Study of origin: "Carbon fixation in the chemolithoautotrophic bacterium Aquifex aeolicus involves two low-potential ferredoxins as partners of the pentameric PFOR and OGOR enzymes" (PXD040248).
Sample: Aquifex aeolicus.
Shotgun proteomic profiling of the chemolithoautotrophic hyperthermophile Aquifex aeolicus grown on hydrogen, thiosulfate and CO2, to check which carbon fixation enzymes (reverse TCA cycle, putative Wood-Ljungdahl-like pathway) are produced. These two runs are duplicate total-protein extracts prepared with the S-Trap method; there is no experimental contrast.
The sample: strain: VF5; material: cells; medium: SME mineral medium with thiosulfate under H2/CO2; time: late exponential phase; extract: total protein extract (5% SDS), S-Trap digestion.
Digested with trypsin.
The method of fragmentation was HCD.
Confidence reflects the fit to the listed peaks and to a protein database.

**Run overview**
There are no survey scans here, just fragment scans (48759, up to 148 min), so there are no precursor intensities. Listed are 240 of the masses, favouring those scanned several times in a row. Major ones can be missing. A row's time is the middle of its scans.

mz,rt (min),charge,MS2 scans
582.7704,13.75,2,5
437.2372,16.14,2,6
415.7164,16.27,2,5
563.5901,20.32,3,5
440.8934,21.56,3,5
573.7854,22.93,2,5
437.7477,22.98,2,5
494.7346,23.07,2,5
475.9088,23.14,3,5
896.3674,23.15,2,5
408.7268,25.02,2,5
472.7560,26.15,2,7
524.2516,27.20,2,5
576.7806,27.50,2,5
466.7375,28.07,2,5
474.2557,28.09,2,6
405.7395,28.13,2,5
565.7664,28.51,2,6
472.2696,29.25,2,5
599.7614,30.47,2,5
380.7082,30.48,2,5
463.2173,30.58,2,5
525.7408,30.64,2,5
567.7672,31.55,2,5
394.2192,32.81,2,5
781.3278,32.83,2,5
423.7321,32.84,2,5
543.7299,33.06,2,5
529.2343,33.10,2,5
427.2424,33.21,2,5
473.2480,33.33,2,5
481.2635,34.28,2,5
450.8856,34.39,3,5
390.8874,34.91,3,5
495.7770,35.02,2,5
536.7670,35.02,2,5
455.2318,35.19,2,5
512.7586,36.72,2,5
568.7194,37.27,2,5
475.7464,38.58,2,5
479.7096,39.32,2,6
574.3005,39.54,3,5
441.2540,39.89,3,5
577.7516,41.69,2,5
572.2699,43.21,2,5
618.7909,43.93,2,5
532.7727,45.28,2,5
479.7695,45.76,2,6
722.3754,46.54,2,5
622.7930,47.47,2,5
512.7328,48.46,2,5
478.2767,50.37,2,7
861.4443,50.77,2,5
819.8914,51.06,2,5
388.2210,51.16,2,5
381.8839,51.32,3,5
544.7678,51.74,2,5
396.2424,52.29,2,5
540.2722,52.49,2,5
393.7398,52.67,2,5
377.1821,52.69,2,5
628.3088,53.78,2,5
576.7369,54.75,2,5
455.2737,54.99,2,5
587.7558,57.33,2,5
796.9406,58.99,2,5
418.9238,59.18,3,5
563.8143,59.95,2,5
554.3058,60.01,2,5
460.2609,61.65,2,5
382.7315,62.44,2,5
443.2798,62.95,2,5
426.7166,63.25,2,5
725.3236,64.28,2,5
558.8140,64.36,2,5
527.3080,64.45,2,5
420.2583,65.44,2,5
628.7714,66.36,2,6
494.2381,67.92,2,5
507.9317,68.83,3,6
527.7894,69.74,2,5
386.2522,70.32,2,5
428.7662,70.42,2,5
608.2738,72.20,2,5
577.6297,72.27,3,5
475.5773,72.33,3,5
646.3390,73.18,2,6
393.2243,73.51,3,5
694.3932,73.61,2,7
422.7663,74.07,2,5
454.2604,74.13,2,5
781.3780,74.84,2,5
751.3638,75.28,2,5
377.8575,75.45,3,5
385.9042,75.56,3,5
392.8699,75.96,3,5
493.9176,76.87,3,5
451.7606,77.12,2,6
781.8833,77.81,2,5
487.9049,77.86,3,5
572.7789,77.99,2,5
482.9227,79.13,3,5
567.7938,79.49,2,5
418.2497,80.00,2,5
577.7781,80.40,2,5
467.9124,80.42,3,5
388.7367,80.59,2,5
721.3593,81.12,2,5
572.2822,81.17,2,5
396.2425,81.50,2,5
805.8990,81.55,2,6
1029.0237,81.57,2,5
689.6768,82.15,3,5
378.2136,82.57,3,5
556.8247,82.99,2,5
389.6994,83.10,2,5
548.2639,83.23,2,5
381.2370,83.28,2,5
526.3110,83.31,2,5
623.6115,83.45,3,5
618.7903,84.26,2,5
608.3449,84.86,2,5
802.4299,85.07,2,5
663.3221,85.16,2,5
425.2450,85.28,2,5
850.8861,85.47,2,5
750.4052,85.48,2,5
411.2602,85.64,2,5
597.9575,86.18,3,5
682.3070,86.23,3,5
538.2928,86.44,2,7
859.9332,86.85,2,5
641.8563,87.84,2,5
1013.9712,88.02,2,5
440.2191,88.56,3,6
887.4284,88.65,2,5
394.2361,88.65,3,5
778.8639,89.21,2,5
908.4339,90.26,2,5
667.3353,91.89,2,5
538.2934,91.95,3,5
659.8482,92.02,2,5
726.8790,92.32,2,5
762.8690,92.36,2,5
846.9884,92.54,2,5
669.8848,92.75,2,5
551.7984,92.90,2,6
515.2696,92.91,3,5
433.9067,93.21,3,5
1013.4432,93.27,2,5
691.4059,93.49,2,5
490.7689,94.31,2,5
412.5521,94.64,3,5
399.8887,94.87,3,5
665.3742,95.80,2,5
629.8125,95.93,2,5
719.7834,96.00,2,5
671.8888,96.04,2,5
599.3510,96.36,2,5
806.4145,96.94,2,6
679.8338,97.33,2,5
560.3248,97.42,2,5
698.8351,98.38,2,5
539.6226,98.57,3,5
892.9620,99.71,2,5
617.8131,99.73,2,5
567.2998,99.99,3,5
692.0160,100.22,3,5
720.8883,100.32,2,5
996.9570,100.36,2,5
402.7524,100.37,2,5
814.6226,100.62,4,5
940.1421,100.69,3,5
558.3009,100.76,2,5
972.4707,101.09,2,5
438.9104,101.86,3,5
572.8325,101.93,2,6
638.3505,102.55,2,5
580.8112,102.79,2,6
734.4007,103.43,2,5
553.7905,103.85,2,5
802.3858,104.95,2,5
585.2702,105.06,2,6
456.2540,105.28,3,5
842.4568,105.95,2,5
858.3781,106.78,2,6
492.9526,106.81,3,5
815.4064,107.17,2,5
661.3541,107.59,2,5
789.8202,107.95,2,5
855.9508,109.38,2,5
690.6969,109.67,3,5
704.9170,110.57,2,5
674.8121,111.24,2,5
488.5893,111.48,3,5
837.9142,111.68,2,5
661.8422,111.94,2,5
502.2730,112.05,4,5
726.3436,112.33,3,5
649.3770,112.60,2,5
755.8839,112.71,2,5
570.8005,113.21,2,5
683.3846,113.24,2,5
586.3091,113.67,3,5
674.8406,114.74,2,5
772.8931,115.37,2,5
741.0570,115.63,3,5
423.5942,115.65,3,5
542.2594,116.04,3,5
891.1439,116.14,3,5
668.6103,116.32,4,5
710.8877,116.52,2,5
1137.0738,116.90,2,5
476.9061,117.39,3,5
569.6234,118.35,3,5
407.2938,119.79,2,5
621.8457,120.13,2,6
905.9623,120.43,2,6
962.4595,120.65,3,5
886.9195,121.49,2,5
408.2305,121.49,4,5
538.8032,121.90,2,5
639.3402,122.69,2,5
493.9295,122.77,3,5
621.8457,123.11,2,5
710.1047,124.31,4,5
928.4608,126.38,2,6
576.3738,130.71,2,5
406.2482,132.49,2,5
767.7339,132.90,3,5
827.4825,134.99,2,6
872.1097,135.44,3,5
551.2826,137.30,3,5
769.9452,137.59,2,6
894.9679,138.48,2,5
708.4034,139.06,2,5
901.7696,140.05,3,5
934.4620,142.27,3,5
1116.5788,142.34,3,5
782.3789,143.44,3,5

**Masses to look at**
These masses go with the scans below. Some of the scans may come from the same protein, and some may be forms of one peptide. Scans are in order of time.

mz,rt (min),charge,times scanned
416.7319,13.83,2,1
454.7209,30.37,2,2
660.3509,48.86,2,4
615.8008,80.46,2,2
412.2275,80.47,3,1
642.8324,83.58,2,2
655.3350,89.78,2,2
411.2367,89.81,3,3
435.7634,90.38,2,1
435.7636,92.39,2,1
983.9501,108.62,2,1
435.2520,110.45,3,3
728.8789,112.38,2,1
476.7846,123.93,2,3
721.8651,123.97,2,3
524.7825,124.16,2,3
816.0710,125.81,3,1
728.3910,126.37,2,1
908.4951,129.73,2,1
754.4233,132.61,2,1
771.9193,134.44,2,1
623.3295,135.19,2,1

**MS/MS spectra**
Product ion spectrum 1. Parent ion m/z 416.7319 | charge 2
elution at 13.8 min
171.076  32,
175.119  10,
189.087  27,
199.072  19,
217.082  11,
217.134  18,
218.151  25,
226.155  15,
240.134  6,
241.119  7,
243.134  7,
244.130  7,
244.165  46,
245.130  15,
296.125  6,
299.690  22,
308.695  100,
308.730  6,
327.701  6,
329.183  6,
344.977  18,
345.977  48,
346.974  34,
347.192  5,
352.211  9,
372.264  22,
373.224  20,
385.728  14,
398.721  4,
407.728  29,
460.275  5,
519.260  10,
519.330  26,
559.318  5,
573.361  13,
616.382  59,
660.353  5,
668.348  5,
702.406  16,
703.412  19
Marked peaks:
mz,ion
244.165,y2
372.264,y3
519.330,y4
616.382,y5
308.695,y5 2+
703.412,y6
352.211,y6 2+
217.082,b2
226.155,y2-H2O
199.072,b2-H2O
296.125,b3-H2O
668.348,b6-H2O
189.087,a2
407.728,p-H2O 2+
217.134,PF-CO internal
245.130,PF internal
373.224,PFK internal
Assignment: ESPFKPK
Posterior probability: 0.99
Protein: Cyclic di-GMP-binding protein (aq_1400, O67400)
Likely also present: KELIEAK, charge 2, m/z 415.75; its peaks: y2 218.151, y3 347.192, y4 460.275, y5 573.361, y6 702.406

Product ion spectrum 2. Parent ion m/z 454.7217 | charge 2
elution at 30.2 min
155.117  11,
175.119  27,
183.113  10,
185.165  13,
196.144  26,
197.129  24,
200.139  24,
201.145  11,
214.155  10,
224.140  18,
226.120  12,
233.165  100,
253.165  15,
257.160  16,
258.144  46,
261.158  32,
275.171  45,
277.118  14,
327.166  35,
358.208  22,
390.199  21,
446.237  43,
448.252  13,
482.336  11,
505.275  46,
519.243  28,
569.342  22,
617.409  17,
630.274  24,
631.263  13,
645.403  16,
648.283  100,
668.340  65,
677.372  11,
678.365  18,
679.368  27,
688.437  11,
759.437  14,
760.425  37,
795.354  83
Marked peaks:
mz,ion
275.171,y2
648.283,y5
795.354,y6
261.158,b2
390.199,b3
519.243,b4
257.160,y2-H2O
258.144,y2-NH3
630.274,y5-H2O
631.263,y5-NH3
233.165,a2
277.118,FE internal
Assignment: LFEEDQK
Posterior probability: 0.99
Protein: Cyclic di-GMP-binding protein (aq_1400, O67400)

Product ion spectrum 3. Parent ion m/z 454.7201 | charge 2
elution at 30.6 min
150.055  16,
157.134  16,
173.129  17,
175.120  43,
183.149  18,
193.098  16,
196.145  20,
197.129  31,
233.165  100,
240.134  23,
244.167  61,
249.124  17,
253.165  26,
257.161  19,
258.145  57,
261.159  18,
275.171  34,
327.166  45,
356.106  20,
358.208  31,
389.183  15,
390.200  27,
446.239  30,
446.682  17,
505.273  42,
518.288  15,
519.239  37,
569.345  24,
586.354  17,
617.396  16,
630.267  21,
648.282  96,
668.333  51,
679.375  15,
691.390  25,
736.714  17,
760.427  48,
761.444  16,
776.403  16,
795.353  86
The same precursor as scan 2 and at about the same time. Recurring here: scan 2's b2, b3, b4, y2, y5 and y6.
Marked peaks:
mz,ion
275.171,y2
648.282,y5
795.353,y6
261.159,b2
390.200,b3
519.239,b4
257.161,y2-H2O
258.145,y2-NH3
630.267,y5-H2O
233.165,a2
Assignment: LFEEDQK
Posterior probability: 0.99
Protein: Cyclic di-GMP-binding protein (aq_1400, O67400)

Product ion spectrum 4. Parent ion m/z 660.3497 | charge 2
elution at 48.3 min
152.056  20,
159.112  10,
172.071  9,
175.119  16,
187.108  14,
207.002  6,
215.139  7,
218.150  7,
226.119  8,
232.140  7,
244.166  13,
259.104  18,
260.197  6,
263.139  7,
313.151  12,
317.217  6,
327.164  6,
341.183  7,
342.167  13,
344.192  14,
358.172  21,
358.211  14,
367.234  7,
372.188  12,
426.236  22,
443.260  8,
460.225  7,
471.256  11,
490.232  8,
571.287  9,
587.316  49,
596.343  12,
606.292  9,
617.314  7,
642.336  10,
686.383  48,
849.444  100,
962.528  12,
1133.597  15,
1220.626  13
Marked peaks:
mz,ion
244.166,y2
358.211,y3
587.316,y5
686.383,y6
849.444,y7
962.528,y8
1133.597,y10
1220.626,y11
187.108,b2
358.172,b4
471.256,b5
341.183,y3-NH3
226.119,b3-H2O
159.112,a2
443.260,a5
172.071,GN internal
259.104,SGN internal
263.139,YV internal
372.188,SGNI internal
Assignment: VSGNIYVTQNPK
Posterior probability: 0.99
Protein: Cyclic di-GMP-binding protein (aq_1400, O67400)

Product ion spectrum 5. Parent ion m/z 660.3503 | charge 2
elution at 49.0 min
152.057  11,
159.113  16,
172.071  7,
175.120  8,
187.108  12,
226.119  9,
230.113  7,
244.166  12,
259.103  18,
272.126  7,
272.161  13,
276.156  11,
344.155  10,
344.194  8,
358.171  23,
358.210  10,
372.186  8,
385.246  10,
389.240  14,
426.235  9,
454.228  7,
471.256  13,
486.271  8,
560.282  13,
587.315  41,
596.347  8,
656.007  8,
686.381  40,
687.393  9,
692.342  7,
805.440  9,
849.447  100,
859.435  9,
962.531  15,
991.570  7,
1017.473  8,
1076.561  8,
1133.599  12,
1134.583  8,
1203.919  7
The same precursor as scan 4. Shared peaks include that scan's b5, y2, y3, y5, y6, y7, y8 and y10.
Marked peaks:
mz,ion
244.166,y2
358.210,y3
486.271,y4
587.315,y5
686.381,y6
849.447,y7
962.531,y8
1076.561,y9
1133.599,y10
187.108,b2
358.171,b4
471.256,b5
226.119,b3-H2O
454.228,b5-NH3
159.113,a2
172.071,GN internal
230.113,TQ internal
259.103,SGN internal
344.155,TQN internal
372.186,SGNI internal
Assignment: VSGNIYVTQNPK
Posterior probability: 0.99
Protein: Cyclic di-GMP-binding protein (aq_1400, O67400)

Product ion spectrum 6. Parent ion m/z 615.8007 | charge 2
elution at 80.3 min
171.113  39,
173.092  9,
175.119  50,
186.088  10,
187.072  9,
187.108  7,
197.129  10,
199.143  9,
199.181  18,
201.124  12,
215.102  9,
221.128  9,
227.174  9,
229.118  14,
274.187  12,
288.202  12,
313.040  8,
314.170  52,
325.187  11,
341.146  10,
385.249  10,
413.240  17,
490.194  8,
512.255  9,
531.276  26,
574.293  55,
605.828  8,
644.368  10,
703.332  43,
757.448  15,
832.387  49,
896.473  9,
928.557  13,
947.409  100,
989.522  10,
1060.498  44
Marked peaks:
mz,ion
175.119,y1
574.293,y5
703.332,y6
832.387,y7
947.409,y8
1060.498,y9
171.113,b2
187.072,EG internal
199.181,IL-CO internal
201.124,LD-CO internal
227.174,IL internal
229.118,LD internal
Assignment: GILDEEGNIDR
Posterior probability: 0.99
Protein: Dephospho-CoA kinase (coaE, O67792)

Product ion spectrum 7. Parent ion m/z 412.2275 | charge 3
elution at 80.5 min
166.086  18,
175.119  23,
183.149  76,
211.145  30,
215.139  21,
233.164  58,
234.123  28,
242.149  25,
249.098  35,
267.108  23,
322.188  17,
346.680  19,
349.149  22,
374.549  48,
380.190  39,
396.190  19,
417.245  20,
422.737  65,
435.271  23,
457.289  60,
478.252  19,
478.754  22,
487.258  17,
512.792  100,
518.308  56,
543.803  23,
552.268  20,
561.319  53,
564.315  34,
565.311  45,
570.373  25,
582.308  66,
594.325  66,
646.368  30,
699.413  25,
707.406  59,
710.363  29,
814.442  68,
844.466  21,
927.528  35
Marked peaks: none made
Assignment: no reliable match
A peptide near this m/z would explain some peaks: LPPLDELGRPK, charge 3, m/z 412.24; its peaks: b2 211.145, y4 457.289, y5 570.373, y6 699.413, y7 814.442, y8 927.528

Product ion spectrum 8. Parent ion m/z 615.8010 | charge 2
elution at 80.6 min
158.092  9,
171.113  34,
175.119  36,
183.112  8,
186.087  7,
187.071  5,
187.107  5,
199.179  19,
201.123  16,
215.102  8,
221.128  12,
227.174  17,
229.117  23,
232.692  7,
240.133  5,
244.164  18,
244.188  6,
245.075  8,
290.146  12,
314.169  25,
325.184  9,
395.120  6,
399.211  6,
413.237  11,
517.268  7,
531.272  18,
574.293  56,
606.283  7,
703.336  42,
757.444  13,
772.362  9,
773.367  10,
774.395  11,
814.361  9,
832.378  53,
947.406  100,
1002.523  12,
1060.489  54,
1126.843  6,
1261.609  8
Same precursor as scan 6 and at about the same time. Recurring here: that scan's b2, y1, y5, y6, y7, y8 and y9.
Marked peaks:
mz,ion
175.119,y1
290.146,y2
517.268,y4
574.293,y5
703.336,y6
832.378,y7
947.406,y8
1060.489,y9
171.113,b2
158.092,y1-NH3
814.361,y7-H2O
187.071,EG internal
199.179,IL-CO internal
201.123,LD-CO internal
227.174,IL internal
229.117,LD internal
245.075,DE internal
Assignment: GILDEEGNIDR
Posterior probability: 0.99
Protein: Dephospho-CoA kinase (coaE, O67792)

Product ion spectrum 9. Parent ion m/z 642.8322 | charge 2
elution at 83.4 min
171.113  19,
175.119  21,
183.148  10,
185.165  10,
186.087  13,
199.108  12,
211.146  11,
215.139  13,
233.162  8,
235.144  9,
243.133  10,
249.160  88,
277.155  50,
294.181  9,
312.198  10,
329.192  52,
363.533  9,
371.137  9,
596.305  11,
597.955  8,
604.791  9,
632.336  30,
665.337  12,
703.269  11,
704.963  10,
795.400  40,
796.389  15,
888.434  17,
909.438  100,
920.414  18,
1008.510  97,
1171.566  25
Marked peaks:
mz,ion
175.119,y1
632.336,y5
795.400,y6
909.438,y7
1008.510,y8
1171.566,y9
277.155,b2
249.160,a2
Assignment: IYVNYTENLR
Posterior probability: 0.99
Protein: Cyclic di-GMP-binding protein (aq_1400, O67400)

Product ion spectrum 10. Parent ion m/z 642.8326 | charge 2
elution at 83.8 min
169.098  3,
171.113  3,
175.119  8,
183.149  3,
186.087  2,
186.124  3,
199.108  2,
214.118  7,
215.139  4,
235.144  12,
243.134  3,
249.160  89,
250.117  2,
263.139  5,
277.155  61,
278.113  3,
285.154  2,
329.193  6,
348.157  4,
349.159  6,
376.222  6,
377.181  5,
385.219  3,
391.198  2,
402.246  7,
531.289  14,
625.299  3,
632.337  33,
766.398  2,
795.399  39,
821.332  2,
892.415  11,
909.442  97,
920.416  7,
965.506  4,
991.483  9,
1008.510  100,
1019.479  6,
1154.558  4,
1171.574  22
The same precursor as scan 9 and at about the same time. Shared peaks include scan 9's b2, y1, y5, y6, y7, y8 and y9.
Marked peaks:
mz,ion
175.119,y1
402.246,y3
531.289,y4
632.337,y5
795.399,y6
909.442,y7
1008.510,y8
1171.574,y9
277.155,b2
376.222,b3
385.219,y3-NH3
892.415,y7-NH3
991.483,y8-NH3
249.160,a2
186.124,VN-CO internal
214.118,VN internal
235.144,YV-CO internal
250.117,NY-CO internal
263.139,YV internal
278.113,NY internal
377.181,YVN internal
Assignment: IYVNYTENLR
Posterior probability: 0.99
Protein: Cyclic di-GMP-binding protein (aq_1400, O67400)

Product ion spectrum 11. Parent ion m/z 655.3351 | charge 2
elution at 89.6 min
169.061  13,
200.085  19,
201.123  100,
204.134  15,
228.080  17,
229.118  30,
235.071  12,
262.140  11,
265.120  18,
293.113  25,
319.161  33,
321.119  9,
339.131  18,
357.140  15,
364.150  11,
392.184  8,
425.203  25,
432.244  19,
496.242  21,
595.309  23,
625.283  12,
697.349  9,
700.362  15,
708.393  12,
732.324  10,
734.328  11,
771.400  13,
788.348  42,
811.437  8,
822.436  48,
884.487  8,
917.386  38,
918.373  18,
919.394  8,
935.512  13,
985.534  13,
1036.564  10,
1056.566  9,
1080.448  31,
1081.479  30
Marked peaks:
mz,ion
204.134,y2
319.161,y3
432.244,y4
595.309,y5
708.393,y6
822.436,y7
935.512,y8
1036.564,y9
169.061,b2-H2O
357.140,b4-H2O
697.349,b7-H2O
392.184,YIN[Deamidated] internal
Assignment: EGSTINLYIN[Deamidated]GK
Posterior probability: 0.99
Protein: Cyclic di-GMP-binding protein (aq_1400, O67400)

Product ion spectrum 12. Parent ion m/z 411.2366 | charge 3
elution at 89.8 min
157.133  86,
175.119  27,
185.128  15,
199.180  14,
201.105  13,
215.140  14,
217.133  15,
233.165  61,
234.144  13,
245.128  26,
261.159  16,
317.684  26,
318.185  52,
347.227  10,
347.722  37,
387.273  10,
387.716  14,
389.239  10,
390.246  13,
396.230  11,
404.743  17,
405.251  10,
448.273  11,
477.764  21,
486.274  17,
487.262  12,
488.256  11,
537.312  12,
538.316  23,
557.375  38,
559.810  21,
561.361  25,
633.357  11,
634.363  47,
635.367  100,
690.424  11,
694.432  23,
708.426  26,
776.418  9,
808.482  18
Marked peaks:
mz,ion
175.119,y1
387.273,y3
557.375,y5
694.432,y6
347.722,y6 2+
808.482,y7
404.743,y7 2+
486.274,y8 2+
559.810,y9 2+
261.159,b2
477.764,y8-NH3 2+
233.165,a2
396.230,a3
Assignment: LFYNHGLLVR
Posterior probability: 0.99
Protein: Cyclic di-GMP-binding protein (aq_1400, O67400)

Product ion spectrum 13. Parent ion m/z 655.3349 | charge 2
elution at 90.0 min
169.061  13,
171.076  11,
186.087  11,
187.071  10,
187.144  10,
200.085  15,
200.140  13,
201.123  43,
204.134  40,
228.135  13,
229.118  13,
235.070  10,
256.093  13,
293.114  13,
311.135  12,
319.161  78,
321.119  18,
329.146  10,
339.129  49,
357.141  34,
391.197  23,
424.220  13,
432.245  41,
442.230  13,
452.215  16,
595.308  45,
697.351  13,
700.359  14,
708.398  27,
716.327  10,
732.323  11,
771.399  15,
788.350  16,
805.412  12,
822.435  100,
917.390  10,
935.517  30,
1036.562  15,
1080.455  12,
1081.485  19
Same precursor as scan 11 and at about the same time. Recurring here: scan 11's y2, y3, y4, y5, y6, y7, y8 and y9.
Marked peaks:
mz,ion
204.134,y2
319.161,y3
432.245,y4
595.308,y5
708.398,y6
822.435,y7
935.517,y8
1036.562,y9
187.071,b2
805.412,y7-NH3
169.061,b2-H2O
256.093,b3-H2O
357.141,b4-H2O
697.351,b7-H2O
200.140,IN-CO internal
201.123,IN[Deamidated]-CO internal
228.135,IN internal
229.118,IN[Deamidated] internal
391.197,NLY internal
Assignment: EGSTINLYIN[Deamidated]GK
Posterior probability: 0.99
Protein: Cyclic di-GMP-binding protein (aq_1400, O67400)

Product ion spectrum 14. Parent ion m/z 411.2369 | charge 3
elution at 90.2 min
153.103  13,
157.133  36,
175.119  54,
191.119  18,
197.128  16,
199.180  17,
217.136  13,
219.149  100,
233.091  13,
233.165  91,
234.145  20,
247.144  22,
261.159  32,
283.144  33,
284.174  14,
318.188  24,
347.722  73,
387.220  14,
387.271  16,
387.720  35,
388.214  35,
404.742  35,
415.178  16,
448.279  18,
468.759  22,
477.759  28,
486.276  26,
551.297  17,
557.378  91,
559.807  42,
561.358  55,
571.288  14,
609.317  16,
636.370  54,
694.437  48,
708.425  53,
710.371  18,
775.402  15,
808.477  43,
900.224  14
Same precursor as scan 12 and at about the same time. Recurring here: that scan's y3, y5, y6, y6 2+, y7, y7 2+, y8 2+ and y9 2+.
Marked peaks:
mz,ion
175.119,y1
387.271,y3
557.378,y5
694.437,y6
347.722,y6 2+
808.477,y7
404.742,y7 2+
486.276,y8 2+
559.807,y9 2+
261.159,b2
477.759,y8-NH3 2+
551.297,y9-NH3 2+
233.165,a2
Assignment: LFYNHGLLVR
Posterior probability: 0.99
Protein: Cyclic di-GMP-binding protein (aq_1400, O67400)

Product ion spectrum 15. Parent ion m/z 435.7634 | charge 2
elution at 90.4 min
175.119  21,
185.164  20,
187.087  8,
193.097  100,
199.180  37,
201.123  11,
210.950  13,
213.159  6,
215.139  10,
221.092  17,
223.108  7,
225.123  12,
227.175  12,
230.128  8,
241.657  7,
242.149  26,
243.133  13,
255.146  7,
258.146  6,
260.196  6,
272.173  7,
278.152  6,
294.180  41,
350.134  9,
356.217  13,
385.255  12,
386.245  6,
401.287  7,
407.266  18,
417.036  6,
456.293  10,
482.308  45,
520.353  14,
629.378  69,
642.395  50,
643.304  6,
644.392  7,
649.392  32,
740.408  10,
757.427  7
Marked peaks:
mz,ion
175.119,y1
385.255,y3
482.308,y4
241.657,y4 2+
629.378,y5
757.427,y6
242.149,b2
740.408,y6-NH3
225.123,b2-NH3
Assignment: IQFPPLR
Posterior probability: 0.99
Protein: Cyclic di-GMP-binding protein (aq_1400, O67400)

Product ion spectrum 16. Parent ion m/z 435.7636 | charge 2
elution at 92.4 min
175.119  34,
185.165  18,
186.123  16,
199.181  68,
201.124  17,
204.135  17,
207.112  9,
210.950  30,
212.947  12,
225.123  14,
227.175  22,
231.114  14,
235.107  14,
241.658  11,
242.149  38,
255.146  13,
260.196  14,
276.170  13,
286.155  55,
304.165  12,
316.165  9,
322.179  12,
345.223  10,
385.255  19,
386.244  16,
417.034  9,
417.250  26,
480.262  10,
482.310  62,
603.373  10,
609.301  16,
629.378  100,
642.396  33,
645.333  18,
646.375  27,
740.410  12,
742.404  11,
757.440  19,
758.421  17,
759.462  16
Same precursor as scan 15, but 2 min later. Recurring here: that scan's b2, y1, y3, y4, y4 2+, y5 and y6.
Marked peaks:
mz,ion
175.119,y1
385.255,y3
482.310,y4
241.658,y4 2+
629.378,y5
757.440,y6
242.149,b2
740.410,y6-NH3
225.123,b2-NH3
Assignment: IQFPPLR
Posterior probability: 0.99
Protein: Cyclic di-GMP-binding protein (aq_1400, O67400)

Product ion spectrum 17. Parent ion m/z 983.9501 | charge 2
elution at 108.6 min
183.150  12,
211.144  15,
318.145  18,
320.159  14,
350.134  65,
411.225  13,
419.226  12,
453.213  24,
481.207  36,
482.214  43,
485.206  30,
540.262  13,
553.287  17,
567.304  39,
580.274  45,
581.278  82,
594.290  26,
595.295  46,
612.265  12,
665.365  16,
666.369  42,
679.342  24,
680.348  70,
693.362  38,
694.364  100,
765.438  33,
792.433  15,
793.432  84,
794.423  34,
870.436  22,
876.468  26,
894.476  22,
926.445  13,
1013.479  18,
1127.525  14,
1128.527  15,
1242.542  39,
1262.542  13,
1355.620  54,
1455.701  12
Marked peaks:
mz,ion
411.225,y3
540.262,y4
926.445,y8
1013.479,y9
1127.525,y10
1242.542,y11
1355.620,y12
350.134,b3
612.265,b5
1128.527,y10 13C
Assignment: YADYVIDNSGSIEETYK
Posterior probability: 0.99
Protein: Dephospho-CoA kinase (coaE, O67792)

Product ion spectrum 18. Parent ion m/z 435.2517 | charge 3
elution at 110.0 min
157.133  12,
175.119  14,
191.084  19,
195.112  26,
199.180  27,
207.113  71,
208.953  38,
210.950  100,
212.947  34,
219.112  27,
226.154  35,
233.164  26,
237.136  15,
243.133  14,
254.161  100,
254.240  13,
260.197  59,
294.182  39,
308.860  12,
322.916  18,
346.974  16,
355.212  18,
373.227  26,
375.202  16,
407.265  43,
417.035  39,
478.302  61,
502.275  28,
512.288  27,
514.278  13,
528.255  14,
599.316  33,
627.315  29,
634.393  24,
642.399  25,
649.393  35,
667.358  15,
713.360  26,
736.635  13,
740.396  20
Marked peaks:
mz,ion
260.197,y2
407.265,y3
478.302,y4
226.154,b2
373.227,b3
599.316,b5
713.360,b6
355.212,b3-H2O
Assignment: KPFPENLAFLK
Posterior probability: 0.99
Protein: Cyclic di-GMP-binding protein (aq_1400, O67400)

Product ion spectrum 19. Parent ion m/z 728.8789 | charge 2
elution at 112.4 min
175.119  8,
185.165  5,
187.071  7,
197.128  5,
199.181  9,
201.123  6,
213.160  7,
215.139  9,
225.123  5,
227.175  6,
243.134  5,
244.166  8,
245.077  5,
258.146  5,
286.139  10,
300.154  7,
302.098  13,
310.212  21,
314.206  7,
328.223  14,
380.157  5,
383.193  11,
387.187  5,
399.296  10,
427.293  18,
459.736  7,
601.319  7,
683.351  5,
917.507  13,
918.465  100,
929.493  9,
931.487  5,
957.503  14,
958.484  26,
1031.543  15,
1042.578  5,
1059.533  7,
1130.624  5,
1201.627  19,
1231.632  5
Marked peaks:
mz,ion
244.166,y2
929.493,y8
1042.578,y9
245.077,b2
302.098,b3
Assignment: DEGLITVEIENPK
Posterior probability: 0.90
Protein: Cyclic di-GMP-binding protein (aq_1400, O67400)
Likely also present: ITLVIPQVSSSTGR, charge 2, m/z 729.42; its peaks: y1 175.119, b2 215.139, b3 328.223, b4 427.293, y9 918.465, y10 1031.543, y11 1130.624

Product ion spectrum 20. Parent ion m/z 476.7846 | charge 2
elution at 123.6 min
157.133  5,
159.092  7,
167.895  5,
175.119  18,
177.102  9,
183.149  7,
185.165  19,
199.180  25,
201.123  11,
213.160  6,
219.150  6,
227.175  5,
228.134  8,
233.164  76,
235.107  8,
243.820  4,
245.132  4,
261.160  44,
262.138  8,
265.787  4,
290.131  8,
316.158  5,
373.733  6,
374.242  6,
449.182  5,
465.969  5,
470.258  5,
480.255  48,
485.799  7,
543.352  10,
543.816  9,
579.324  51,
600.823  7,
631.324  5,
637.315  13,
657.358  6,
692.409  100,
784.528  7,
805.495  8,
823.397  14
Marked peaks:
mz,ion
175.119,y1
480.255,y4
579.324,y5
692.409,y6
805.495,y7
261.160,b2
374.242,b3
316.158,y3-NH3
233.164,a2
185.165,LV-CO internal
199.180,LL-CO internal
213.160,LV internal
227.175,LL internal
Assignment: FLLVFTGR
Posterior probability: 0.99
Protein: Cyclic di-GMP-binding protein (aq_1400, O67400)

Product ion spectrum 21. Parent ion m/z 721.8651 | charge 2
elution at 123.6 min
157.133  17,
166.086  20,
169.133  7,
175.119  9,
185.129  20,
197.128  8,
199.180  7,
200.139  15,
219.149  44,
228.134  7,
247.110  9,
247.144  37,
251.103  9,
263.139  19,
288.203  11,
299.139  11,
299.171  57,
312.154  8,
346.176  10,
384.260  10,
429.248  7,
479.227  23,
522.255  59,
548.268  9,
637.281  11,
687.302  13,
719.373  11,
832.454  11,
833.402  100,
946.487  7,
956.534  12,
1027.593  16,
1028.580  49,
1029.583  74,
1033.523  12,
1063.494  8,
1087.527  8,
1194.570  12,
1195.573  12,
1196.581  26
Marked peaks:
mz,ion
522.255,y4
637.281,y5
833.402,y7
946.487,y8
1033.523,y9
1196.581,y10
247.144,b2
479.227,b4-H2O
219.149,a2
312.154,PVD internal
687.302,PVDPYD internal
Assignment: FVYSIPVDPYDK
Posterior probability: 0.99
Protein: Cyclic di-GMP-binding protein (aq_1400, O67400)

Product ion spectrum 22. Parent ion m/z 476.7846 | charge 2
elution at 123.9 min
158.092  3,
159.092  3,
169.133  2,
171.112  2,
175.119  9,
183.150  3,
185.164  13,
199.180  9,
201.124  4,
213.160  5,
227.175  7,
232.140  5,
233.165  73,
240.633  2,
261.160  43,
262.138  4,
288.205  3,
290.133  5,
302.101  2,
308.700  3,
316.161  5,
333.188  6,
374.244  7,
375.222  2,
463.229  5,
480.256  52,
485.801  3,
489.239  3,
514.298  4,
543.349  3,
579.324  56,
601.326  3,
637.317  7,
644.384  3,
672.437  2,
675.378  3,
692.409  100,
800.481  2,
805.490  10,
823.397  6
The same precursor as scan 20 and at about the same time. Shared peaks include that scan's b2, b3, y1, y4, y5, y6 and y7.
Marked peaks:
mz,ion
175.119,y1
232.140,y2
333.188,y3
480.256,y4
240.633,y4 2+
579.324,y5
692.409,y6
805.490,y7
261.160,b2
374.244,b3
158.092,y1-NH3
316.161,y3-NH3
463.229,y4-NH3
675.378,y6-NH3
233.165,a2
185.164,LV-CO internal
199.180,LL-CO internal
213.160,LV internal
227.175,LL internal
Assignment: FLLVFTGR
Posterior probability: 0.99
Protein: Cyclic di-GMP-binding protein (aq_1400, O67400)

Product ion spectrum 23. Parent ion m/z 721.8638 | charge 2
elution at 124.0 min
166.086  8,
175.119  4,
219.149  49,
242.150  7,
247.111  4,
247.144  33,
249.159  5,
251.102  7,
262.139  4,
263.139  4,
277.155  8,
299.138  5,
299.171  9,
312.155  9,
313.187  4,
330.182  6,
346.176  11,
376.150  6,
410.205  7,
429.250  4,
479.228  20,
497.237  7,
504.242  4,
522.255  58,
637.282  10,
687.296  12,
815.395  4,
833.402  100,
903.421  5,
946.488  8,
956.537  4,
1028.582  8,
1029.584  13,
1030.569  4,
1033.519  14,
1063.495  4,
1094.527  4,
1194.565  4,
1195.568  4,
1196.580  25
Same precursor as scan 21 and at about the same time. Shared peaks include that scan's b2, y4, y5, y7, y8, y9 and y10.
Marked peaks:
mz,ion
262.139,y2
522.255,y4
637.282,y5
833.402,y7
946.488,y8
1033.519,y9
1196.580,y10
247.144,b2
410.205,b3
497.237,b4
504.242,y4-H2O
815.395,y7-H2O
479.228,b4-H2O
219.149,a2
251.102,YS internal
263.139,VY internal
312.155,PVD internal
376.150,DPY internal
687.296,PVDPYD internal
Assignment: FVYSIPVDPYDK
Posterior probability: 0.99
Protein: Cyclic di-GMP-binding protein (aq_1400, O67400)

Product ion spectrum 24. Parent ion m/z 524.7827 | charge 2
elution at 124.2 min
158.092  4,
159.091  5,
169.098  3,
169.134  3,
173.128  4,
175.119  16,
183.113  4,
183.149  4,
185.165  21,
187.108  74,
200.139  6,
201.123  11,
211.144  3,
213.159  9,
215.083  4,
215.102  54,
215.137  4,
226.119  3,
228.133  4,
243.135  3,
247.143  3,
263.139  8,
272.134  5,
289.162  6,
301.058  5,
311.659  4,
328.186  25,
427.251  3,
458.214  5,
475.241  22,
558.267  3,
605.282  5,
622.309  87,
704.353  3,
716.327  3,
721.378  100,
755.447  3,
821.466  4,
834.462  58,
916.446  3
Marked peaks:
mz,ion
175.119,y1
289.162,y2
475.241,y3
622.309,y4
311.659,y4 2+
721.378,y5
834.462,y6
215.102,b2
328.186,b3
427.251,b4
158.092,y1-NH3
272.134,y2-NH3
458.214,y3-NH3
605.282,y4-NH3
704.353,y5-NH3
187.108,a2
185.165,VI-CO internal
213.159,VI internal
247.143,VF internal
159.091,immonium W
Assignment: DVIVFWNR
Posterior probability: 0.99
Protein: Cyclic di-GMP-binding protein (aq_1400, O67400)

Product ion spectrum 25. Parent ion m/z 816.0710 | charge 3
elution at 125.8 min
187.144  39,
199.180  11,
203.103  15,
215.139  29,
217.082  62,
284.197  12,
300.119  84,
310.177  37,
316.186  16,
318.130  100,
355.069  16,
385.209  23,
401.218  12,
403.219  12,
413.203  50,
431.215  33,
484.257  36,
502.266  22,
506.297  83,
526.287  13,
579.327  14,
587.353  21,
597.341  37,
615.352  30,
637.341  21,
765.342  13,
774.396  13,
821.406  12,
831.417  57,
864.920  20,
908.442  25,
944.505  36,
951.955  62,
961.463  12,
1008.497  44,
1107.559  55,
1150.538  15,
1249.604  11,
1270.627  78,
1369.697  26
Marked peaks:
mz,ion
310.177,y2
506.297,y4
637.341,y5
774.396,y6
831.417,y7
944.505,y8
1107.559,y9
1270.627,y10
1369.697,y11
821.406,y14 2+
864.920,y15 2+
908.442,y16 2+
951.955,y17 2+
1008.497,y18 2+
217.082,b2
318.130,b3
431.215,b4
1150.538,b21 2+
300.119,b3-H2O
413.203,b4-H2O
526.287,b5-H2O
403.219,a4
187.144,TI-CO internal
215.139,TI internal
Assignment: TDTILSSSSGQVYYIGHMPVYK
Posterior probability: 0.99
Protein: Cyclic di-GMP-binding protein (aq_1400, O67400)

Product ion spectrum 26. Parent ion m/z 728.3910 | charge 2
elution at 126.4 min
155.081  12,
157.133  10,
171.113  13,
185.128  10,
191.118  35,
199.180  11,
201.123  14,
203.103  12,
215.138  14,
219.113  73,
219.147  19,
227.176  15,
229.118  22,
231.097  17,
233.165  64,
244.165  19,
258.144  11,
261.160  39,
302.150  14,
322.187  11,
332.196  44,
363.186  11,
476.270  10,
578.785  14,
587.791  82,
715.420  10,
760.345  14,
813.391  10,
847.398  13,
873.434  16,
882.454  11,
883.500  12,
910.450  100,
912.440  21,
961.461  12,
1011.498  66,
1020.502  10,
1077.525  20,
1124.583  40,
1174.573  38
Marked peaks:
mz,ion
363.186,y3
476.270,y4
813.391,y7
910.450,y8
1011.498,y9
1124.583,y10
219.113,b2
332.196,b3
258.144,y2-H2O
191.118,a2
199.180,IL-CO internal
201.123,LS internal
215.138,LT internal
227.176,IL internal
233.165,FI-CO internal
261.160,FI internal
Assignment: AFILTPSSYLSEK
Posterior probability: 0.99
Protein: Cyclic di-GMP-binding protein (aq_1400, O67400)

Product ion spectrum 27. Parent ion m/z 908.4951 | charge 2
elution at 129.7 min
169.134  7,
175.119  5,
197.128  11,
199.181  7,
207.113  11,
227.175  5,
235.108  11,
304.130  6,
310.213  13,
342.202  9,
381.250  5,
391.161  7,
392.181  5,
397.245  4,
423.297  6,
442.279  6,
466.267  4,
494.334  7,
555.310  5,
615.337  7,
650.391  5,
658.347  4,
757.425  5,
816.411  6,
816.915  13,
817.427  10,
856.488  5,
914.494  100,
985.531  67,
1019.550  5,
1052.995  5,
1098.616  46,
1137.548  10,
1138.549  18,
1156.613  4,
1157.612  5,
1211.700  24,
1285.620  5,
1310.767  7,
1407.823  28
Marked peaks:
mz,ion
175.119,y1
914.494,y8
985.531,y9
1098.616,y10
1211.700,y11
1310.767,y12
1407.823,y13
235.108,b2
304.130,b3-H2O
391.161,b4-H2O
207.113,a2
169.134,PV-CO internal
197.128,PV internal
199.181,LL-CO internal
227.175,LL internal
310.213,PVL internal
397.245,SPVL internal
423.297,PVLL internal
494.334,PVLLA internal
Assignment: AYSSPVLLAPGEEITLR
Posterior probability: 0.99
Protein: Cyclic di-GMP-binding protein (aq_1400, O67400)

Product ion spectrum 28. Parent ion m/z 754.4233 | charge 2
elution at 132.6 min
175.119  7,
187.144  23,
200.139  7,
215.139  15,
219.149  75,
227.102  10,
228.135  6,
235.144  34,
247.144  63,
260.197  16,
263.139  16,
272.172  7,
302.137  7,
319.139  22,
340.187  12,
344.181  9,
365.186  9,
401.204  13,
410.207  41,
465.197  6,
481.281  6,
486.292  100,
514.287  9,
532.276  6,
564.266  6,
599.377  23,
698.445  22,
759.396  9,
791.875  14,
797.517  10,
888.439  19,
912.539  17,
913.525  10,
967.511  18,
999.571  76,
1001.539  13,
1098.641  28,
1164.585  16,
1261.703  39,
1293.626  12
Marked peaks:
mz,ion
260.197,y2
486.292,y4
599.377,y5
698.445,y6
797.517,y7
912.539,y8
999.571,y9
1098.641,y10
1261.703,y11
247.144,b2
410.207,b3
219.149,a2
227.102,PE internal
235.144,VY-CO internal
263.139,VY internal
302.137,VSD internal
340.187,LPE internal
401.204,VSDV internal
465.197,YVSD internal
Assignment: FVYVSDVVLPEIK
Posterior probability: 0.99
Protein: Cyclic di-GMP-binding protein (aq_1400, O67400)

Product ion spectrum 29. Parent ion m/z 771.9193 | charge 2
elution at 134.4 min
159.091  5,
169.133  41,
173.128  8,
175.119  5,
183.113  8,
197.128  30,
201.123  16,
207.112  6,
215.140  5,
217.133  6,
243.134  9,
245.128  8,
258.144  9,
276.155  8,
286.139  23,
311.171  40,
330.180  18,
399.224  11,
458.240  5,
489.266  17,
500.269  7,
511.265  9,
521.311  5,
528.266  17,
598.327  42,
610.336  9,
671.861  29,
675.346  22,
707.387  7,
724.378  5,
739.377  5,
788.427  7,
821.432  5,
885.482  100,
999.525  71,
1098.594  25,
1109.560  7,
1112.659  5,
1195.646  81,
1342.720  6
Marked peaks:
mz,ion
276.155,y2
489.266,y4
675.346,y5
788.427,y6
885.482,y7
999.525,y8
500.269,y8 2+
1098.594,y9
1195.646,y10
598.327,y10 2+
1342.720,y11
671.861,y11 2+
201.123,b2
258.144,y2-H2O
183.113,b2-H2O
330.180,b3-H2O
173.128,a2
169.133,PV-CO internal
197.128,PV internal
217.133,FP-CO internal
245.128,FP internal
311.171,PVN internal
458.240,FPVN internal
511.265,NPLW internal
521.311,PVNPL internal
610.336,PLWNV internal
707.387,PVNPLW internal
739.377,PLWNVE internal
159.091,immonium W
Assignment: LSFPVNPLWNVEK
Posterior probability: 0.99
Protein: Cyclic di-GMP-binding protein (aq_1400, O67400)

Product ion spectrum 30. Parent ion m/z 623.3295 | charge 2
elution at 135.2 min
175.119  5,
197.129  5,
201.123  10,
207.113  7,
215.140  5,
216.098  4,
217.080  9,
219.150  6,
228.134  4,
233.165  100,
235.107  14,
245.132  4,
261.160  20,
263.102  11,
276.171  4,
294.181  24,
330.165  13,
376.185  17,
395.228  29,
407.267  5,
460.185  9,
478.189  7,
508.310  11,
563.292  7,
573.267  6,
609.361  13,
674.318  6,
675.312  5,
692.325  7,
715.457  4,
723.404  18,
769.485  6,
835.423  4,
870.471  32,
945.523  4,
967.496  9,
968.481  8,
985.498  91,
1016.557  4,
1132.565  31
Marked peaks:
mz,ion
294.181,y2
395.228,y3
508.310,y4
609.361,y5
723.404,y6
870.471,y7
985.498,y8
1132.565,y9
261.160,b2
376.185,b3
276.171,y2-H2O
967.496,y8-H2O
233.165,a2
197.129,TL-H2O internal
215.140,TL internal
216.098,NT internal
235.107,FD-CO internal
263.102,FD internal
Assignment: LFDFNTLTFK
Posterior probability: 0.99
Protein: Cyclic di-GMP-binding protein (aq_1400, O67400)

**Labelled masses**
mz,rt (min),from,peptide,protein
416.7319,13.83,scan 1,ESPFKPK,Cyclic di-GMP-binding protein (O67400)
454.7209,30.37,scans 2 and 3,LFEEDQK,Cyclic di-GMP-binding protein (O67400)
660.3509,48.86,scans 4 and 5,VSGNIYVTQNPK,Cyclic di-GMP-binding protein (O67400)
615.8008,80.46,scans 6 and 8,GILDEEGNIDR,coaE
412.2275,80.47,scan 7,unlabelled,-
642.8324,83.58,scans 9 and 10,IYVNYTENLR,Cyclic di-GMP-binding protein (O67400)
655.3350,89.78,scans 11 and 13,EGSTINLYIN[Deamidated]GK,Cyclic di-GMP-binding protein (O67400)
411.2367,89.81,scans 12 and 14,LFYNHGLLVR,Cyclic di-GMP-binding protein (O67400)
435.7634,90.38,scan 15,IQFPPLR,Cyclic di-GMP-binding protein (O67400)
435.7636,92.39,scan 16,IQFPPLR,Cyclic di-GMP-binding protein (O67400)
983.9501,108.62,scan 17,YADYVIDNSGSIEETYK,coaE
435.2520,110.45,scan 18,KPFPENLAFLK,Cyclic di-GMP-binding protein (O67400)
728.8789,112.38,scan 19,DEGLITVEIENPK,Cyclic di-GMP-binding protein (O67400)
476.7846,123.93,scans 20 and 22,FLLVFTGR,Cyclic di-GMP-binding protein (O67400)
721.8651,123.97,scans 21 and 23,FVYSIPVDPYDK,Cyclic di-GMP-binding protein (O67400)
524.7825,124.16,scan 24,DVIVFWNR,Cyclic di-GMP-binding protein (O67400)
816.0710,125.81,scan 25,TDTILSSSSGQVYYIGHMPVYK,Cyclic di-GMP-binding protein (O67400)
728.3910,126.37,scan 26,AFILTPSSYLSEK,Cyclic di-GMP-binding protein (O67400)
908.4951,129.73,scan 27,AYSSPVLLAPGEEITLR,Cyclic di-GMP-binding protein (O67400)
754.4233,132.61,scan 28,FVYVSDVVLPEIK,Cyclic di-GMP-binding protein (O67400)
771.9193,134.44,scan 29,LSFPVNPLWNVEK,Cyclic di-GMP-binding protein (O67400)
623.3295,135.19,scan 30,LFDFNTLTFK,Cyclic di-GMP-binding protein (O67400)

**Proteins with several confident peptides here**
- Scans 1, 2, 3, 4, 5, 9, 10, 11, 12, 13, 14, 15, 16, 18, 19, 20, 21, 22, 23, 24, 25, 26, 27, 28, 29 and 30: 18 peptides of Cyclic di-GMP-binding protein (aq_1400, O67400). These scans cover residues 33-45, 81-103, 139-149, 194-203, 224-235, 240-247, 258-300, 338-371, 484-490, 507-514, 536-542, 561-567 and 608-629 of its 682 residues.
- Scans 6, 8 and 17: 2 peptides of Dephospho-CoA kinase (coaE, O67792). These scans cover residues 56-66 and 167-183 of its 196 residues.